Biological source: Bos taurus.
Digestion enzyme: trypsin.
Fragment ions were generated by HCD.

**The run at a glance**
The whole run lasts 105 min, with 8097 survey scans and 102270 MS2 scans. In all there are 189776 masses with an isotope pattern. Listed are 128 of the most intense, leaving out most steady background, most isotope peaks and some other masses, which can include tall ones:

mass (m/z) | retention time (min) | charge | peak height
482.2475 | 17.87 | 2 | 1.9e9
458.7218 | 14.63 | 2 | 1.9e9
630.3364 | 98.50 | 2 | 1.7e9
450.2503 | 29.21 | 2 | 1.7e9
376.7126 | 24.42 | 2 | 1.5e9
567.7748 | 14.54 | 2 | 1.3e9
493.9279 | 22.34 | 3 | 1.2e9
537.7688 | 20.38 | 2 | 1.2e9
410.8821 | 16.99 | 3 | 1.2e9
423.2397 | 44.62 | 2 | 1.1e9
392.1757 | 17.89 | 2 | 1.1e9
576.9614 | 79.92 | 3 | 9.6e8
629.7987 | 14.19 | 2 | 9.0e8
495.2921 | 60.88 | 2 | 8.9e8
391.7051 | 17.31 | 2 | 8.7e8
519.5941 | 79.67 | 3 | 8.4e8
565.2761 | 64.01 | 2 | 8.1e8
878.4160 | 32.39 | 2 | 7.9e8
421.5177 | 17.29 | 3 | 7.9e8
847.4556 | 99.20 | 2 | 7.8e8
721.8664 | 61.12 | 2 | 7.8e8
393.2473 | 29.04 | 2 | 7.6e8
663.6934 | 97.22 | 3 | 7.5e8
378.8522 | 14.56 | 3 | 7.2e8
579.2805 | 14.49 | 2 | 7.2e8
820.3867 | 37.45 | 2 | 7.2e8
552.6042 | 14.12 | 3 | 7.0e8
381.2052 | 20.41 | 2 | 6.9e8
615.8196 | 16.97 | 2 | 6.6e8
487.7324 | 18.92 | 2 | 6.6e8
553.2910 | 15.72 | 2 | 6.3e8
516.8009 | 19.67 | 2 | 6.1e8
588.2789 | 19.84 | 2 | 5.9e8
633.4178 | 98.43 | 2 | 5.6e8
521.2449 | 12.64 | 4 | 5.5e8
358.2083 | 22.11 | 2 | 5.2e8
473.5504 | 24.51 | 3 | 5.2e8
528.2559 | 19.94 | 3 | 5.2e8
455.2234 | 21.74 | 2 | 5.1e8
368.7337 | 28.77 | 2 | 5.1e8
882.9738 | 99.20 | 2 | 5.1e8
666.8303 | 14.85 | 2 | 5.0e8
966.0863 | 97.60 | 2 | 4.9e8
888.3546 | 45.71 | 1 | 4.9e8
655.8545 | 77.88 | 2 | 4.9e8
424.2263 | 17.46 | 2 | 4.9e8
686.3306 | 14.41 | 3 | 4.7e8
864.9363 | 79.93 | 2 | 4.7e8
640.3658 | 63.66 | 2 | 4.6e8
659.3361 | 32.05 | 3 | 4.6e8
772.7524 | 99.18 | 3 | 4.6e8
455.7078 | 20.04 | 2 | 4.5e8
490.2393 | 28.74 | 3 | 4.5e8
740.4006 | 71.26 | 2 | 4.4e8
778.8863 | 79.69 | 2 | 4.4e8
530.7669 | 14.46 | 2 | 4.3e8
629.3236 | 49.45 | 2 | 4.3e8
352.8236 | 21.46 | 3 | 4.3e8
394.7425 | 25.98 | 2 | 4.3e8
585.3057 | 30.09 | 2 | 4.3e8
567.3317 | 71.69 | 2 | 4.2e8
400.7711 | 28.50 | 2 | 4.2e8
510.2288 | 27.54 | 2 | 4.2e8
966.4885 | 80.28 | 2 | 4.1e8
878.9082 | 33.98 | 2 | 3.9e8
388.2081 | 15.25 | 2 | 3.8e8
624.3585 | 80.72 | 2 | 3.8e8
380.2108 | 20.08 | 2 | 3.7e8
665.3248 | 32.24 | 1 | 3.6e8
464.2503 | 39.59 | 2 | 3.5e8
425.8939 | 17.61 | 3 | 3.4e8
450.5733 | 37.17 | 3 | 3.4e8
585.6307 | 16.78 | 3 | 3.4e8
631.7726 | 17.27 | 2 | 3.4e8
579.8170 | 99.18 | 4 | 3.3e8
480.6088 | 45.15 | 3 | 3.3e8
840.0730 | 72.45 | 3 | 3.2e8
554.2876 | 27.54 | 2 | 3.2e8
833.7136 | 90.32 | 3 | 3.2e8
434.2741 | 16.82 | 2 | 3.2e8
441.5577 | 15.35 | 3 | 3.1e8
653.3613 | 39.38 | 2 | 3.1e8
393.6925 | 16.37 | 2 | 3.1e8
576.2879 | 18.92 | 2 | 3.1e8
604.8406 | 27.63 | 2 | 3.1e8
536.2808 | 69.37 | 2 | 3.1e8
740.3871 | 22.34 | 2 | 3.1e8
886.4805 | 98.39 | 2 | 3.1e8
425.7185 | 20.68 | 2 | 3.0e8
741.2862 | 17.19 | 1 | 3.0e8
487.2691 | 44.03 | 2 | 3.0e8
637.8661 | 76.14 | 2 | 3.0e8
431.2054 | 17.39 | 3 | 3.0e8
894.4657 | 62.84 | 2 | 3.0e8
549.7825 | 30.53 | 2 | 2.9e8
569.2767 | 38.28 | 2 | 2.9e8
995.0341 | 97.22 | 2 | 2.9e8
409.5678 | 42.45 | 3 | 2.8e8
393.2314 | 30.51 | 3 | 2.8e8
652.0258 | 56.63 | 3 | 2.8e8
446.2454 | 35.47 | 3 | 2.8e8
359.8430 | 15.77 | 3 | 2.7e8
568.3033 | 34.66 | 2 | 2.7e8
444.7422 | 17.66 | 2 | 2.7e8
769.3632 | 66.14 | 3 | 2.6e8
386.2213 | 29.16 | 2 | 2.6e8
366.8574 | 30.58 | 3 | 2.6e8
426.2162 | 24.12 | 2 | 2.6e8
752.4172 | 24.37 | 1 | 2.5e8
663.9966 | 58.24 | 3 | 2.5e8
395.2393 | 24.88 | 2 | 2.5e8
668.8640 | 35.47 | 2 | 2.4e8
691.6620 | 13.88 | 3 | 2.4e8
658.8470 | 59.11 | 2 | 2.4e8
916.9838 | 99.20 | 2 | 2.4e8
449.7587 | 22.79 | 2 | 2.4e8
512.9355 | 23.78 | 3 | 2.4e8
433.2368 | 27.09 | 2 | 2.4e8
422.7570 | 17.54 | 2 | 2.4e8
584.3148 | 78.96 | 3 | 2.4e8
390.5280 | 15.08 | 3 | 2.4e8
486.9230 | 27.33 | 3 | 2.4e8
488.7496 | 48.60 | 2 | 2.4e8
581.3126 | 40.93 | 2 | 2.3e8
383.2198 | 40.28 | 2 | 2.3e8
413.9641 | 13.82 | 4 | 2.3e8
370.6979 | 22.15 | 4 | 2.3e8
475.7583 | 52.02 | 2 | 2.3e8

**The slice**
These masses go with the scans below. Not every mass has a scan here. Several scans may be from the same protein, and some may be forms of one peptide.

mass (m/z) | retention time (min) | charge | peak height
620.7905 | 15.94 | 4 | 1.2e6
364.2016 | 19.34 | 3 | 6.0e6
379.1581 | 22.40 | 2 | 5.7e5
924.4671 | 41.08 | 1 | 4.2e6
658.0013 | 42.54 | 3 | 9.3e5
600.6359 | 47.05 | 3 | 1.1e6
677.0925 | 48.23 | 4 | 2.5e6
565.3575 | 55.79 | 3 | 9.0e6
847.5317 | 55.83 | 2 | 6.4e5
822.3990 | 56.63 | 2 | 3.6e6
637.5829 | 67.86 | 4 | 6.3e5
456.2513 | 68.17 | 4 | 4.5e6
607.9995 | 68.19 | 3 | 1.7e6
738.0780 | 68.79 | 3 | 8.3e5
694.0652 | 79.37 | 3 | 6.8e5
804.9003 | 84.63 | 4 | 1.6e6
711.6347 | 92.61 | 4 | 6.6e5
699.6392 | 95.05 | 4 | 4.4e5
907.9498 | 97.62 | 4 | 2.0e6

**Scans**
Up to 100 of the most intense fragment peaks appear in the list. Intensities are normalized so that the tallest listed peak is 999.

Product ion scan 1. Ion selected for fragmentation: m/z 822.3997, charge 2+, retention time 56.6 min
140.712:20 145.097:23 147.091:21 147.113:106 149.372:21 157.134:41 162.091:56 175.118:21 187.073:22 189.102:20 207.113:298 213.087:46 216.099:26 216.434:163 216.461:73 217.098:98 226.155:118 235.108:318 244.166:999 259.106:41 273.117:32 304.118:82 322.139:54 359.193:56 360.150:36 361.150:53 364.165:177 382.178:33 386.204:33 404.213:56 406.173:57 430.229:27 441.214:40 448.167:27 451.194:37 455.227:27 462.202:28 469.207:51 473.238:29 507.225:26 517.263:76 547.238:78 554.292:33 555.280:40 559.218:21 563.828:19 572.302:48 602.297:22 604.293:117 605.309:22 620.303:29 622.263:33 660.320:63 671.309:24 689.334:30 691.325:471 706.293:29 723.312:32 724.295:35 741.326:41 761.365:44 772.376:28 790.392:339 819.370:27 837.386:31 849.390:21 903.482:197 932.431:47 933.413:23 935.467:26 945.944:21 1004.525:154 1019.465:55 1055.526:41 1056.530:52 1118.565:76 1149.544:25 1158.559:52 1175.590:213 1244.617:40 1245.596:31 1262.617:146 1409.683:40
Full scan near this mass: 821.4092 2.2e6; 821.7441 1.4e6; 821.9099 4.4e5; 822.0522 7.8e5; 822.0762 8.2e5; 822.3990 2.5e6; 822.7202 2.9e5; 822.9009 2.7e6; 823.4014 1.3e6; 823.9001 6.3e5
Rank 1: FSFSGNTLVSSSADPK
ID confidence: firm
Other contenders: none
Labelled peaks: y1 = 147.113, internal AD = 187.073, a2 = 207.113, internal DP = 213.087, internal NT = 216.099, b2-H2O = 217.098, y2-H2O = 226.155, b2 = 235.108, y2 = 244.166, internal GNT = 273.117, internal SFS = 322.139, y3 = 359.193, internal SGNT = 360.150, b3-H2O = 364.165, b3 = 382.178, internal GNTL = 386.204, internal FSGN = 406.173, y4 = 430.229, a4 = 441.214, b4-H2O = 451.194, b4 = 469.207, y5 = 517.263, y6 = 604.293, b6-H2O = 622.263, y7 = 691.325, b7-H2O = 723.312, b7-NH3 = 724.295, b7 = 741.326, y8-H2O = 772.376, y8 = 790.392, y9 = 903.482, b9-H2O = 935.467, y10 = 1004.525, y11 = 1118.565, y12-NH3 = 1158.559, y12 = 1175.590, y13-H2O = 1244.617, y13-NH3 = 1245.596, y13 = 1262.617, y14 = 1409.683

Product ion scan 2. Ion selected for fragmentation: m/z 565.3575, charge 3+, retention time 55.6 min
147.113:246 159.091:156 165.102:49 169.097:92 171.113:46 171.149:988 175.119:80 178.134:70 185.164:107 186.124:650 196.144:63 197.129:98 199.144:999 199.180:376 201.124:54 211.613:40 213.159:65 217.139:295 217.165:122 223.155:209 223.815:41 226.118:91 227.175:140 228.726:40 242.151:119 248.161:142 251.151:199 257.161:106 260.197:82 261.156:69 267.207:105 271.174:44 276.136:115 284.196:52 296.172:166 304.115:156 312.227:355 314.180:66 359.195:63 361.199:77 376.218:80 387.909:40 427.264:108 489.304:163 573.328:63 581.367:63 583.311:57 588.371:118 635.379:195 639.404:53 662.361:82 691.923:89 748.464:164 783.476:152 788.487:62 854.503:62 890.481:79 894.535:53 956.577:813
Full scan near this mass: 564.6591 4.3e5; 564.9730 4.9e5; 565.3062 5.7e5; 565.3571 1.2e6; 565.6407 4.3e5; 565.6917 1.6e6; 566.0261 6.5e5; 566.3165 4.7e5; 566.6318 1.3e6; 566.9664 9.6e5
Rank 1: VVIIGAGKPATVVLQTK
ID confidence: firm
Other contenders: none
Labelled peaks: y1 = 147.113, internal PA = 169.097, internal IG = 171.113, a2 = 171.149, internal VI-CO = 185.164, internal GK = 186.124, b2 = 199.144, internal II-CO = 199.180, internal TV = 201.124, internal VI = 213.159, internal II = 227.175, internal LQ = 242.151, y2 = 248.161, internal AGK = 257.161, internal IIG = 284.196, b3 = 312.227, internal GAGK = 314.180, y3-NH3 = 359.195, y3 = 376.218, y4 = 489.304, internal PATVVL = 581.367, y5 = 588.371, y13²⁺ = 635.379, y14²⁺ = 691.923, y15²⁺ = 748.464, y7 = 788.487, y9 = 956.577

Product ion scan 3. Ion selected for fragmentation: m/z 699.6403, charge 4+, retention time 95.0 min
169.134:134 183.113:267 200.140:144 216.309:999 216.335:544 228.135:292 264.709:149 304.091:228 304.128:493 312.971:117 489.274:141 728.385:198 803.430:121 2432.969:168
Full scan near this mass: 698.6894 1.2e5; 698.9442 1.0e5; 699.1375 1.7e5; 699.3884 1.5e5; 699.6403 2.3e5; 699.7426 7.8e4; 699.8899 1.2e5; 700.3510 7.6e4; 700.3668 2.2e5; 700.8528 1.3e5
Rank 1: LNYTRPGLPVLNPELLEAWKNEVK isolated at M+2
ID confidence: tentative
Other contenders: none
Labelled peaks: a2 = 200.140, b2 = 228.135, y4 = 489.274, y12²⁺ = 728.385, y6 = 803.430

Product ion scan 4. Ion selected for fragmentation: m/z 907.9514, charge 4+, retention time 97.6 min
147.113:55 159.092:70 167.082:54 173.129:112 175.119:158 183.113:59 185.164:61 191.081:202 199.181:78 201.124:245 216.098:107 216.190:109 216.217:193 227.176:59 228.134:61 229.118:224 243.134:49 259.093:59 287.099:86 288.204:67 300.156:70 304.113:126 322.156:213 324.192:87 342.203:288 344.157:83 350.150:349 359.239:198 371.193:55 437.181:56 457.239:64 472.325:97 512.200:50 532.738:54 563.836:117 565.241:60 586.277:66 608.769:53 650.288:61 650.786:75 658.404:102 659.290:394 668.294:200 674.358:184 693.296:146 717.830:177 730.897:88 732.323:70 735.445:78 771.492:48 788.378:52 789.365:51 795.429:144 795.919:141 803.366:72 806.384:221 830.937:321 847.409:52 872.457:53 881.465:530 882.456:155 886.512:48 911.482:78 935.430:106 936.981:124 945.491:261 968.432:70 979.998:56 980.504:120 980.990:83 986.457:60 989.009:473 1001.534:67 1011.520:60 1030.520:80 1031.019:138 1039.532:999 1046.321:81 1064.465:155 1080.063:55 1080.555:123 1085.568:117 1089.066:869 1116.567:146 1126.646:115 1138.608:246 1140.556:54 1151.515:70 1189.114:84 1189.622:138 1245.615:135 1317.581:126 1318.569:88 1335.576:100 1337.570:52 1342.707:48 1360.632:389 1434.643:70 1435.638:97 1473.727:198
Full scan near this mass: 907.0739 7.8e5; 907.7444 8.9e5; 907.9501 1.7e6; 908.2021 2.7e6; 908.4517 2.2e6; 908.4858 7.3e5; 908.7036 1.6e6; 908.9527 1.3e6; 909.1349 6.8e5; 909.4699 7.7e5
Rank 1: YWSQQIEESTTVVTSQTAEIGAAEMTLTELRR
ID confidence: firm
Other contenders: none
Labelled peaks: imm W = 159.092, internal TV-CO = 173.129, y1 = 175.119, internal TV-H2O = 183.113, internal TV = 201.124, internal SQ = 216.098, internal IE = 243.134, internal EE = 259.093, internal EIG = 300.156, a2 = 322.156, internal SQQ = 344.157, b2 = 350.150, internal QIE = 371.193, b3 = 437.181, internal SQQI = 457.239, b4 = 565.241, y12²⁺ = 674.358, b5 = 693.296, y13²⁺ = 730.897, b6-H2O = 788.378, b6-NH3 = 789.365, y14²⁺ = 795.429, b6 = 806.384, y15²⁺ = 830.937, y16-H2O²⁺ = 872.457, y16²⁺ = 881.465, b7 = 935.430, y17-NH3²⁺ = 936.981, y17²⁺ = 945.491, y18-H2O²⁺ = 979.998, y18-NH3²⁺ = 980.504, y18²⁺ = 989.009, y19-H2O²⁺ = 1030.520, y19-NH3²⁺ = 1031.019, y19²⁺ = 1039.532, b8 = 1064.465, y20-H2O²⁺ = 1080.063, y20-NH3²⁺ = 1080.555, y20²⁺ = 1089.066, y21²⁺ = 1138.608, b9 = 1151.515, y22²⁺ = 1189.114, y22²⁺+i = 1189.622, b11-H2O = 1335.576, b12-H2O = 1434.643, b12-NH3 = 1435.638

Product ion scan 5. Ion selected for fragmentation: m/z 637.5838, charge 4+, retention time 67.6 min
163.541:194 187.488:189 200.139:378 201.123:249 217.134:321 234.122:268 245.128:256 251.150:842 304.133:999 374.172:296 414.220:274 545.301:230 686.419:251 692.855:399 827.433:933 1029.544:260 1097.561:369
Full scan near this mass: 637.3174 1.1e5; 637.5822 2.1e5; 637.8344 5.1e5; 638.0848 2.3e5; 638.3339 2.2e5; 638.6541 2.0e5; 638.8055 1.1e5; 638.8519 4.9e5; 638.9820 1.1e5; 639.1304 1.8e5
Rank 1: LHPEAQHLPLPNPFEPGQEQLR
ID confidence: tentative
Other contenders: none
Labelled peaks: b2 = 251.150, internal PFE = 374.172, y7²⁺ = 414.220, y4 = 545.301, y7 = 827.433

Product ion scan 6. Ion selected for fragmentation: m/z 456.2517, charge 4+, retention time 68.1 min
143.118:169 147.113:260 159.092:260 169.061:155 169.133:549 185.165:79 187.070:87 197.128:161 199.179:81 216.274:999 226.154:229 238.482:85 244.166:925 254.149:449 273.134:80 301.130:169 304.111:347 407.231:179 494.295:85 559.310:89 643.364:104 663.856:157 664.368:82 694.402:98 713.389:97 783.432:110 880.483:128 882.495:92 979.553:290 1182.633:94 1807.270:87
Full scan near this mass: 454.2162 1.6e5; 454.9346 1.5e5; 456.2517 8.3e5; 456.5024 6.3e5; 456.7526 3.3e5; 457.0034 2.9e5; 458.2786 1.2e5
Rank 1: EGIPVMRPLWVHYPK
ID confidence: firm
Other contenders: none
Labelled peaks: y1 = 147.113, imm W = 159.092, b2-H2O = 169.061, b2 = 187.070, y2-H2O = 226.154, y2 = 244.166, y3 = 407.231, y5 = 643.364, y10²⁺ = 663.856, internal PVMRPL = 694.402, y11²⁺ = 713.389, b7 = 783.432, b8 = 880.483

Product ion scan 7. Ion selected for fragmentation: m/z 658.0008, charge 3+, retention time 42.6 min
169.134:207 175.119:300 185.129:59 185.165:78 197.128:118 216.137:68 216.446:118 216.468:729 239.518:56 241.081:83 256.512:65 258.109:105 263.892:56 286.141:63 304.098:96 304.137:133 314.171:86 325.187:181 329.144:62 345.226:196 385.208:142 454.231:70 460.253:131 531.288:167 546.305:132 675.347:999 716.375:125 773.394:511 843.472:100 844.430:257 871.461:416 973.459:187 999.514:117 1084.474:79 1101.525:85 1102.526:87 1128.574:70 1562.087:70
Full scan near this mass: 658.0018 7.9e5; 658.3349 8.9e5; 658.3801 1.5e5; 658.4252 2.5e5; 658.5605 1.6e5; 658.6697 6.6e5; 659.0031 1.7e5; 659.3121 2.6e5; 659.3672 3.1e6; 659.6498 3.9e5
Rank 1: REFLEPVQEAGGQADAVR
ID confidence: firm
Other contenders: none
Labelled peaks: internal PV-CO = 169.134, y1 = 175.119, internal PV = 197.128, internal QE = 258.109, internal DAV = 286.141, internal PVQ = 325.187, internal QEA = 329.144, y3 = 345.226, internal EPVQ = 454.231, y4 = 460.253, y5 = 531.288, b4 = 546.305, b5 = 675.347, y7 = 716.375, y8 = 773.394, a7 = 843.472, y9 = 844.430, b7 = 871.461, y10 = 973.459, b8 = 999.514, y11 = 1101.525, y11+i = 1102.526, b9 = 1128.574

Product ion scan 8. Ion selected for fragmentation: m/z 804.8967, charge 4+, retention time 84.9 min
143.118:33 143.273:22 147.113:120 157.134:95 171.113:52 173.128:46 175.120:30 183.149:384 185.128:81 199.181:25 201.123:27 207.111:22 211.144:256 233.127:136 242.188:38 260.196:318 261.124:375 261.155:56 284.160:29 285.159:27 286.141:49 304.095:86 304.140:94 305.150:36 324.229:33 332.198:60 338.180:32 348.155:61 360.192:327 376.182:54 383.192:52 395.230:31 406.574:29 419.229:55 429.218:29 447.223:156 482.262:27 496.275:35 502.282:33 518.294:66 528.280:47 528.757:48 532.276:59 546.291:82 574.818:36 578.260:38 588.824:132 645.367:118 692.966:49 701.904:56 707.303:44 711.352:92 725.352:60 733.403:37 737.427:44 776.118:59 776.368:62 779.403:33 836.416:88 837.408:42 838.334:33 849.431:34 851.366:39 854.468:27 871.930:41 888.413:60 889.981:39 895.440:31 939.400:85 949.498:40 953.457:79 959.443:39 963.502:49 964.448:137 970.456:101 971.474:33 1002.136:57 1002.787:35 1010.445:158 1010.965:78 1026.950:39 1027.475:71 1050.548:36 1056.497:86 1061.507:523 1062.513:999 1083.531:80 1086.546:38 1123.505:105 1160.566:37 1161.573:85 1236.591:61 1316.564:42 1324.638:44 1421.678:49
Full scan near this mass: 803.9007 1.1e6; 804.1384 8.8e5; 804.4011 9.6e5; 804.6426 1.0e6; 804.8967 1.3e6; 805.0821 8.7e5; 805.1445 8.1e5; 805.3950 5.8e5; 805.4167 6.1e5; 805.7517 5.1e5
Rank 1: LGNPTRSEDLLDYGPFRDIPAYSQDTFK isolated at M+1
ID confidence: good
Other contenders: none
Labelled peaks: a2 = 143.118, y1 = 147.113, b2 = 171.113, b3 = 285.159, y3 = 395.230, y9²⁺ = 528.757, y6 = 725.352, b8-H2O = 837.408, y7 = 888.413, y8 = 959.443, b9 = 970.456, y9 = 1056.497, b10 = 1083.531, y21-H2O²⁺ = 1236.591

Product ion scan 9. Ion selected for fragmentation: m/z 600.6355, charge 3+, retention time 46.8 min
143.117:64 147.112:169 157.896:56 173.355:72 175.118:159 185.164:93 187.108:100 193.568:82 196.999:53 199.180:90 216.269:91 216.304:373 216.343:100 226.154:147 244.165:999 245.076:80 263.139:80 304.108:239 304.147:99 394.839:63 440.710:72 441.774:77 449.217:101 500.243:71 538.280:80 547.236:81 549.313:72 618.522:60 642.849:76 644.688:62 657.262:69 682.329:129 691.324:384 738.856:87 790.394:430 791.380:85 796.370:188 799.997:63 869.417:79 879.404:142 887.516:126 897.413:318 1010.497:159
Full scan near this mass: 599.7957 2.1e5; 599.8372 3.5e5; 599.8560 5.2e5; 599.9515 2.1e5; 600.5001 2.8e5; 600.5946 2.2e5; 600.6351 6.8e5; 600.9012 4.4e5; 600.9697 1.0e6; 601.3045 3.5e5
Compared with scan 1, this peptide measures about 156.10 Da heavier. The peaks in common include scan 1's y1, y2, y7 and y8. Shifted by that mass: that scan's b3 to 538.280 (b4 here), b7 to 897.413 (b8 here).
Rank 1: RFSFSGNTLVSSSADPK
ID confidence: firm
Other contenders: none
Labelled peaks: y1 = 147.112, internal VS = 187.108, y2-H2O = 226.154, y2 = 244.165, b5-H2O²⁺ = 304.147, b8²⁺ = 449.217, y5-NH3 = 500.243, b4 = 538.280, b6 = 682.329, y7 = 691.324, y8 = 790.394, b7 = 796.370, b8-H2O = 879.404, b8 = 897.413, b9 = 1010.497

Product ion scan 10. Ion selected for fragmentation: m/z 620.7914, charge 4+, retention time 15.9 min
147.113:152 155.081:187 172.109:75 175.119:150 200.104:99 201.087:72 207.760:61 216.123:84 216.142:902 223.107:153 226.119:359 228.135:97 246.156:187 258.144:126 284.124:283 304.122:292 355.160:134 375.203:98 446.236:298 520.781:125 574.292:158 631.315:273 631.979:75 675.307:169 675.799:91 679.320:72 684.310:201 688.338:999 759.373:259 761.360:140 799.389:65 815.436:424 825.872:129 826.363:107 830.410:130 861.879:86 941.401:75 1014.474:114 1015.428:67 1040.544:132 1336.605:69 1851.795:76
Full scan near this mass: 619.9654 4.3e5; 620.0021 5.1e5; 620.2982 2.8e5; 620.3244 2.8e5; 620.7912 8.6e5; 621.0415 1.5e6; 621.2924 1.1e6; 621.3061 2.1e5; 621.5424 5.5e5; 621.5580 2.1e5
Rank 1: SPSRQEEHDTLSPGEAAGGQAEAR
ID confidence: good
Other contenders: none
Labelled peaks: internal PG = 155.081, internal QA-CO = 172.109, y1 = 175.119, internal QA = 200.104, internal EA = 201.087, y2 = 246.156, internal PGE = 284.124, internal PGEA = 355.160, y3 = 375.203, y4 = 446.236, y5 = 574.292, y6 = 631.315, b12-H2O²⁺ = 675.307, b12-NH3²⁺ = 675.799, b12²⁺ = 684.310, y7 = 688.338, y8 = 759.373, b15²⁺ = 825.872, y9 = 830.410

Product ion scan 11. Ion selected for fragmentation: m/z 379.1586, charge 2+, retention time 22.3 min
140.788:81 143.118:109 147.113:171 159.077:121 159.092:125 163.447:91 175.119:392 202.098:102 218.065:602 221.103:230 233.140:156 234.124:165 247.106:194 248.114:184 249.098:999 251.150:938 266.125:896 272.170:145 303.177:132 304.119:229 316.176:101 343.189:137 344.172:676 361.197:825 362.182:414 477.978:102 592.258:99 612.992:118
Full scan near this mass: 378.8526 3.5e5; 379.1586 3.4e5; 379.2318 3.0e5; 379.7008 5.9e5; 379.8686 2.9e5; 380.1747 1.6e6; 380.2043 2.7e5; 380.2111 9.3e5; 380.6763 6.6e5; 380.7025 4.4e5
Rank 1: unknown

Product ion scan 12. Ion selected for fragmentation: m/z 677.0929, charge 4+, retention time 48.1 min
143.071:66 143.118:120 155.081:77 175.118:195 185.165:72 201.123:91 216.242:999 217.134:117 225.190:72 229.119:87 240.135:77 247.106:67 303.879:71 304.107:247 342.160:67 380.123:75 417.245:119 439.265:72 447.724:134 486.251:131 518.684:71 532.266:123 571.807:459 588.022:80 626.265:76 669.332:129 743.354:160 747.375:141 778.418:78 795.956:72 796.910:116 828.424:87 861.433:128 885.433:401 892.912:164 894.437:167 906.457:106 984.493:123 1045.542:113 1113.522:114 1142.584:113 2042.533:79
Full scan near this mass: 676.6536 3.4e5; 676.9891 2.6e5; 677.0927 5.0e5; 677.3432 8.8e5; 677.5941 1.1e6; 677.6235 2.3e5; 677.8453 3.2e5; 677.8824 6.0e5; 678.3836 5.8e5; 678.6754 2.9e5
Rank 1: KEIDQEAAVEVSQLRDPQHDLER
ID confidence: firm
Other contenders: none
Labelled peaks: y1 = 175.118, b2-H2O = 240.135, y3 = 417.245, y7²⁺ = 447.724, b4 = 486.251, y4 = 532.266, y5 = 669.332, b6 = 743.354, y12²⁺ = 747.375, y13²⁺ = 796.910, y14²⁺ = 861.433, b8 = 885.433, y7 = 894.437, b16²⁺ = 906.457, b9 = 984.493, b10 = 1113.522

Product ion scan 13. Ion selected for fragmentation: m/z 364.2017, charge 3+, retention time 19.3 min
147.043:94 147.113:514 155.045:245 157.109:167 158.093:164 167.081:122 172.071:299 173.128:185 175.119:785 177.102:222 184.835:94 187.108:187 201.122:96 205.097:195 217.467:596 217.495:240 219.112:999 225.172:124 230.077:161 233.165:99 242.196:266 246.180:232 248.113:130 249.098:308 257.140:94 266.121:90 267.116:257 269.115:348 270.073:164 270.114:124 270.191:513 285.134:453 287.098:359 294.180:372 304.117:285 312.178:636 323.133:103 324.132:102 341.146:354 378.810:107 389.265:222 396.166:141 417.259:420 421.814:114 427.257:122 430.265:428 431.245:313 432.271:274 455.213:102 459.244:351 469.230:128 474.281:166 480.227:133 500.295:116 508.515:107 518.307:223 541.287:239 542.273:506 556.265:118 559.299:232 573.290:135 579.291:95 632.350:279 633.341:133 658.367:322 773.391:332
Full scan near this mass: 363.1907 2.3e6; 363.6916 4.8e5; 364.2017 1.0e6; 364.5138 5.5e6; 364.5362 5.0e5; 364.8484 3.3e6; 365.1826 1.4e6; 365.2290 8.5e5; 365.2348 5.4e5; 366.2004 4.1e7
Rank 1: RIFTNFHR
ID confidence: tentative
Other contenders: RLFTNFHR (tentative)
Labelled peaks (first sequence): y1-H2O = 157.109, y1-NH3 = 158.093, y1 = 175.119, a2 = 242.196, b2 = 270.191, y2 = 312.178, a3 = 389.265, b3 = 417.259, y3 = 459.244, b4-H2O = 500.295, b4 = 518.307, y4-NH3 = 556.265, y4 = 573.290, b5 = 632.350

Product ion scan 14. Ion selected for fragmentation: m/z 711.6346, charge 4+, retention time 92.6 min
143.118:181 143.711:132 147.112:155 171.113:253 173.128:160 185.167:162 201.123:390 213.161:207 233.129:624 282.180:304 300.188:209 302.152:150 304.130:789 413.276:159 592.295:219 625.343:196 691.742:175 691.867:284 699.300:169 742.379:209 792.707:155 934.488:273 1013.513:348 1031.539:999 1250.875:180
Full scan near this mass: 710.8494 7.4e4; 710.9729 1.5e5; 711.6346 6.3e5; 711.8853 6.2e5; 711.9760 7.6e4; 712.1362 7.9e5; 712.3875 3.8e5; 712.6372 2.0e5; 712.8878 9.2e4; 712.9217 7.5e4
Rank 1: ISVIVEAVYTHVLQPYPTQITQSEK
ID confidence: good
Other contenders: none
Labelled peaks: internal AV-CO = 143.118, y1 = 147.112, internal AV = 171.113, a2 = 173.128, internal VI-CO = 185.167, b2 = 201.123, internal VI = 213.161, b3-H2O = 282.180, b3 = 300.188, b4 = 413.276, y5 = 592.295, y8 = 934.488, y9 = 1031.539

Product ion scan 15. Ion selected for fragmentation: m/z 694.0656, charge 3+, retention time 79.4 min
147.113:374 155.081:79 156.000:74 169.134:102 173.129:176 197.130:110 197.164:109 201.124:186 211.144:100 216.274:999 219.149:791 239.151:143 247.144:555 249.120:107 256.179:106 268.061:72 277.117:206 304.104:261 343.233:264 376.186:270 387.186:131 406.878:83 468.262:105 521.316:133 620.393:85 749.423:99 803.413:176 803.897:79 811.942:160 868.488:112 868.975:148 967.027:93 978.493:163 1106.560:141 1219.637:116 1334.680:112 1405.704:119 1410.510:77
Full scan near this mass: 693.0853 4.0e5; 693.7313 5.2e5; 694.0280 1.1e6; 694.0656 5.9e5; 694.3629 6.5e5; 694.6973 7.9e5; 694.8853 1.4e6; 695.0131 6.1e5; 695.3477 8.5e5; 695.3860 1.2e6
Rank 1: VRPDTIIQVWREEIPVK isolated at M+2
ID confidence: good
Other contenders: none
Labelled peaks: y1 = 147.113, b2-NH3 = 239.151, b2 = 256.179, y3 = 343.233, b4 = 468.262, b13-NH3²⁺ = 803.413, b13²⁺ = 811.942, b14²⁺ = 868.488

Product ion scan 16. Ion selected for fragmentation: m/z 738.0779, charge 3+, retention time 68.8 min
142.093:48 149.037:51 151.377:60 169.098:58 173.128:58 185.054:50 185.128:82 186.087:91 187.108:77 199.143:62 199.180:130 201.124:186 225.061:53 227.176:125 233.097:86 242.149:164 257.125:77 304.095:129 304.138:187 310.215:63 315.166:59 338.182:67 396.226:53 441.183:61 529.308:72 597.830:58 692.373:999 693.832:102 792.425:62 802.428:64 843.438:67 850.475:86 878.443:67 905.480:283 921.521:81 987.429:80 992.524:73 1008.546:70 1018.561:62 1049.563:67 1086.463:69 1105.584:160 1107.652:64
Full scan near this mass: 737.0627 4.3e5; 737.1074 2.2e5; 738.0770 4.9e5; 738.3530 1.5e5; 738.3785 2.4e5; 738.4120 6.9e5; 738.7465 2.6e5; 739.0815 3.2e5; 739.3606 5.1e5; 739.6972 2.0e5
Rank 1: GQAAGRPLVASVSLNVPASVRY
ID confidence: firm
Other contenders: none
Labelled peaks: internal PA = 169.098, internal SL-CO = 173.128, b2 = 186.087, internal SV = 187.108, internal SL = 201.124, b3 = 257.125, internal SLN = 315.166, y2 = 338.182, y7²⁺ = 396.226, b13²⁺ = 597.830, y6 = 692.373, b9 = 850.475, y8 = 905.480, b10 = 921.521, b11 = 1008.546, y9 = 1018.561, y10 = 1105.584

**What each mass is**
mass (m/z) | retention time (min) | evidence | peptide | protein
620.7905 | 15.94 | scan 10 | SPSRQEEHDTLSPGEAAGGQAEAR | CGREF1
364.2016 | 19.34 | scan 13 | RIFTNFHR (I or L uncertain) | PITPNB (or a close relative)
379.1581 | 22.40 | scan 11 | no label | -
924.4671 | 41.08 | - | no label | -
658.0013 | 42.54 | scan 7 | REFLEPVQEAGGQADAVR | CGREF1
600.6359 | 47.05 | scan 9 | RFSFSGNTLVSSSADPK | GANAB
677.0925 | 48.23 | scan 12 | KEIDQEAAVEVSQLRDPQHDLER | UQCRFS1
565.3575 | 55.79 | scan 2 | VVIIGAGKPATVVLQTK | GANAB
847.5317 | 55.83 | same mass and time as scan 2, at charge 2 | VVIIGAGKPATVVLQTK | GANAB
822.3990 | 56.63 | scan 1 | FSFSGNTLVSSSADPK | GANAB
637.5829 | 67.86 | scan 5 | LHPEAQHLPLPNPFEPGQEQLR (uncertain) | CGREF1, if the peptide is right
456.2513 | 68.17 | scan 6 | EGIPVMRPLWVHYPK | GANAB
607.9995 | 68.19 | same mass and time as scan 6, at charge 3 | EGIPVMRPLWVHYPK | GANAB
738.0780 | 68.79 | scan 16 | GQAAGRPLVASVSLNVPASVRY | UQCRFS1
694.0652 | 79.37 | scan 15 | VRPDTIIQVWREEIPVK isolated at M+2 | HEXA
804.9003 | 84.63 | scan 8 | LGNPTRSEDLLDYGPFRDIPAYSQDTFK isolated at M+1 | RPN1
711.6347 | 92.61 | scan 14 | ISVIVEAVYTHVLQPYPTQITQSEK | RPN1
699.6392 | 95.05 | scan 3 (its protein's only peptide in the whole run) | LNYTRPGLPVLNPELLEAWKNEVK isolated at M+2 (uncertain) | ZNF512B, if the peptide is right (rests on one peptide)
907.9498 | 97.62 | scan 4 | YWSQQIEESTTVVTSQTAEIGAAEMTLTELRR | KRT18

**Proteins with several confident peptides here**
- Scans 1, 2, 6 and 9: 4 peptides of Neutral alpha-glucosidase AB (GANAB, F1N6Y1). These scans cover residues 743-757, 886-902 and 914-930 of its 966 residues.
- Scans 7 and 10: 2 peptides of Cell growth regulator with EF hand domain protein 1 (CGREF1, Q24JZ6). These scans cover residues 170-211 of its 262 residues. Scan 5 may belong here too.
- Scans 8 and 14: 2 peptides of Dolichyl-diphosphooligosaccharide--protein glycosyltransferase subunit 1 (RPN1, A0AAA9TFB6). These scans cover residues 222-246 and 283-310 of its 702 residues.
- Scans 12 and 16: 2 peptides of Cytochrome b-c1 complex subunit Rieske, mitochondrial (UQCRFS1, P13272). These scans cover residues 57-78 and 182-204 of its 274 residues.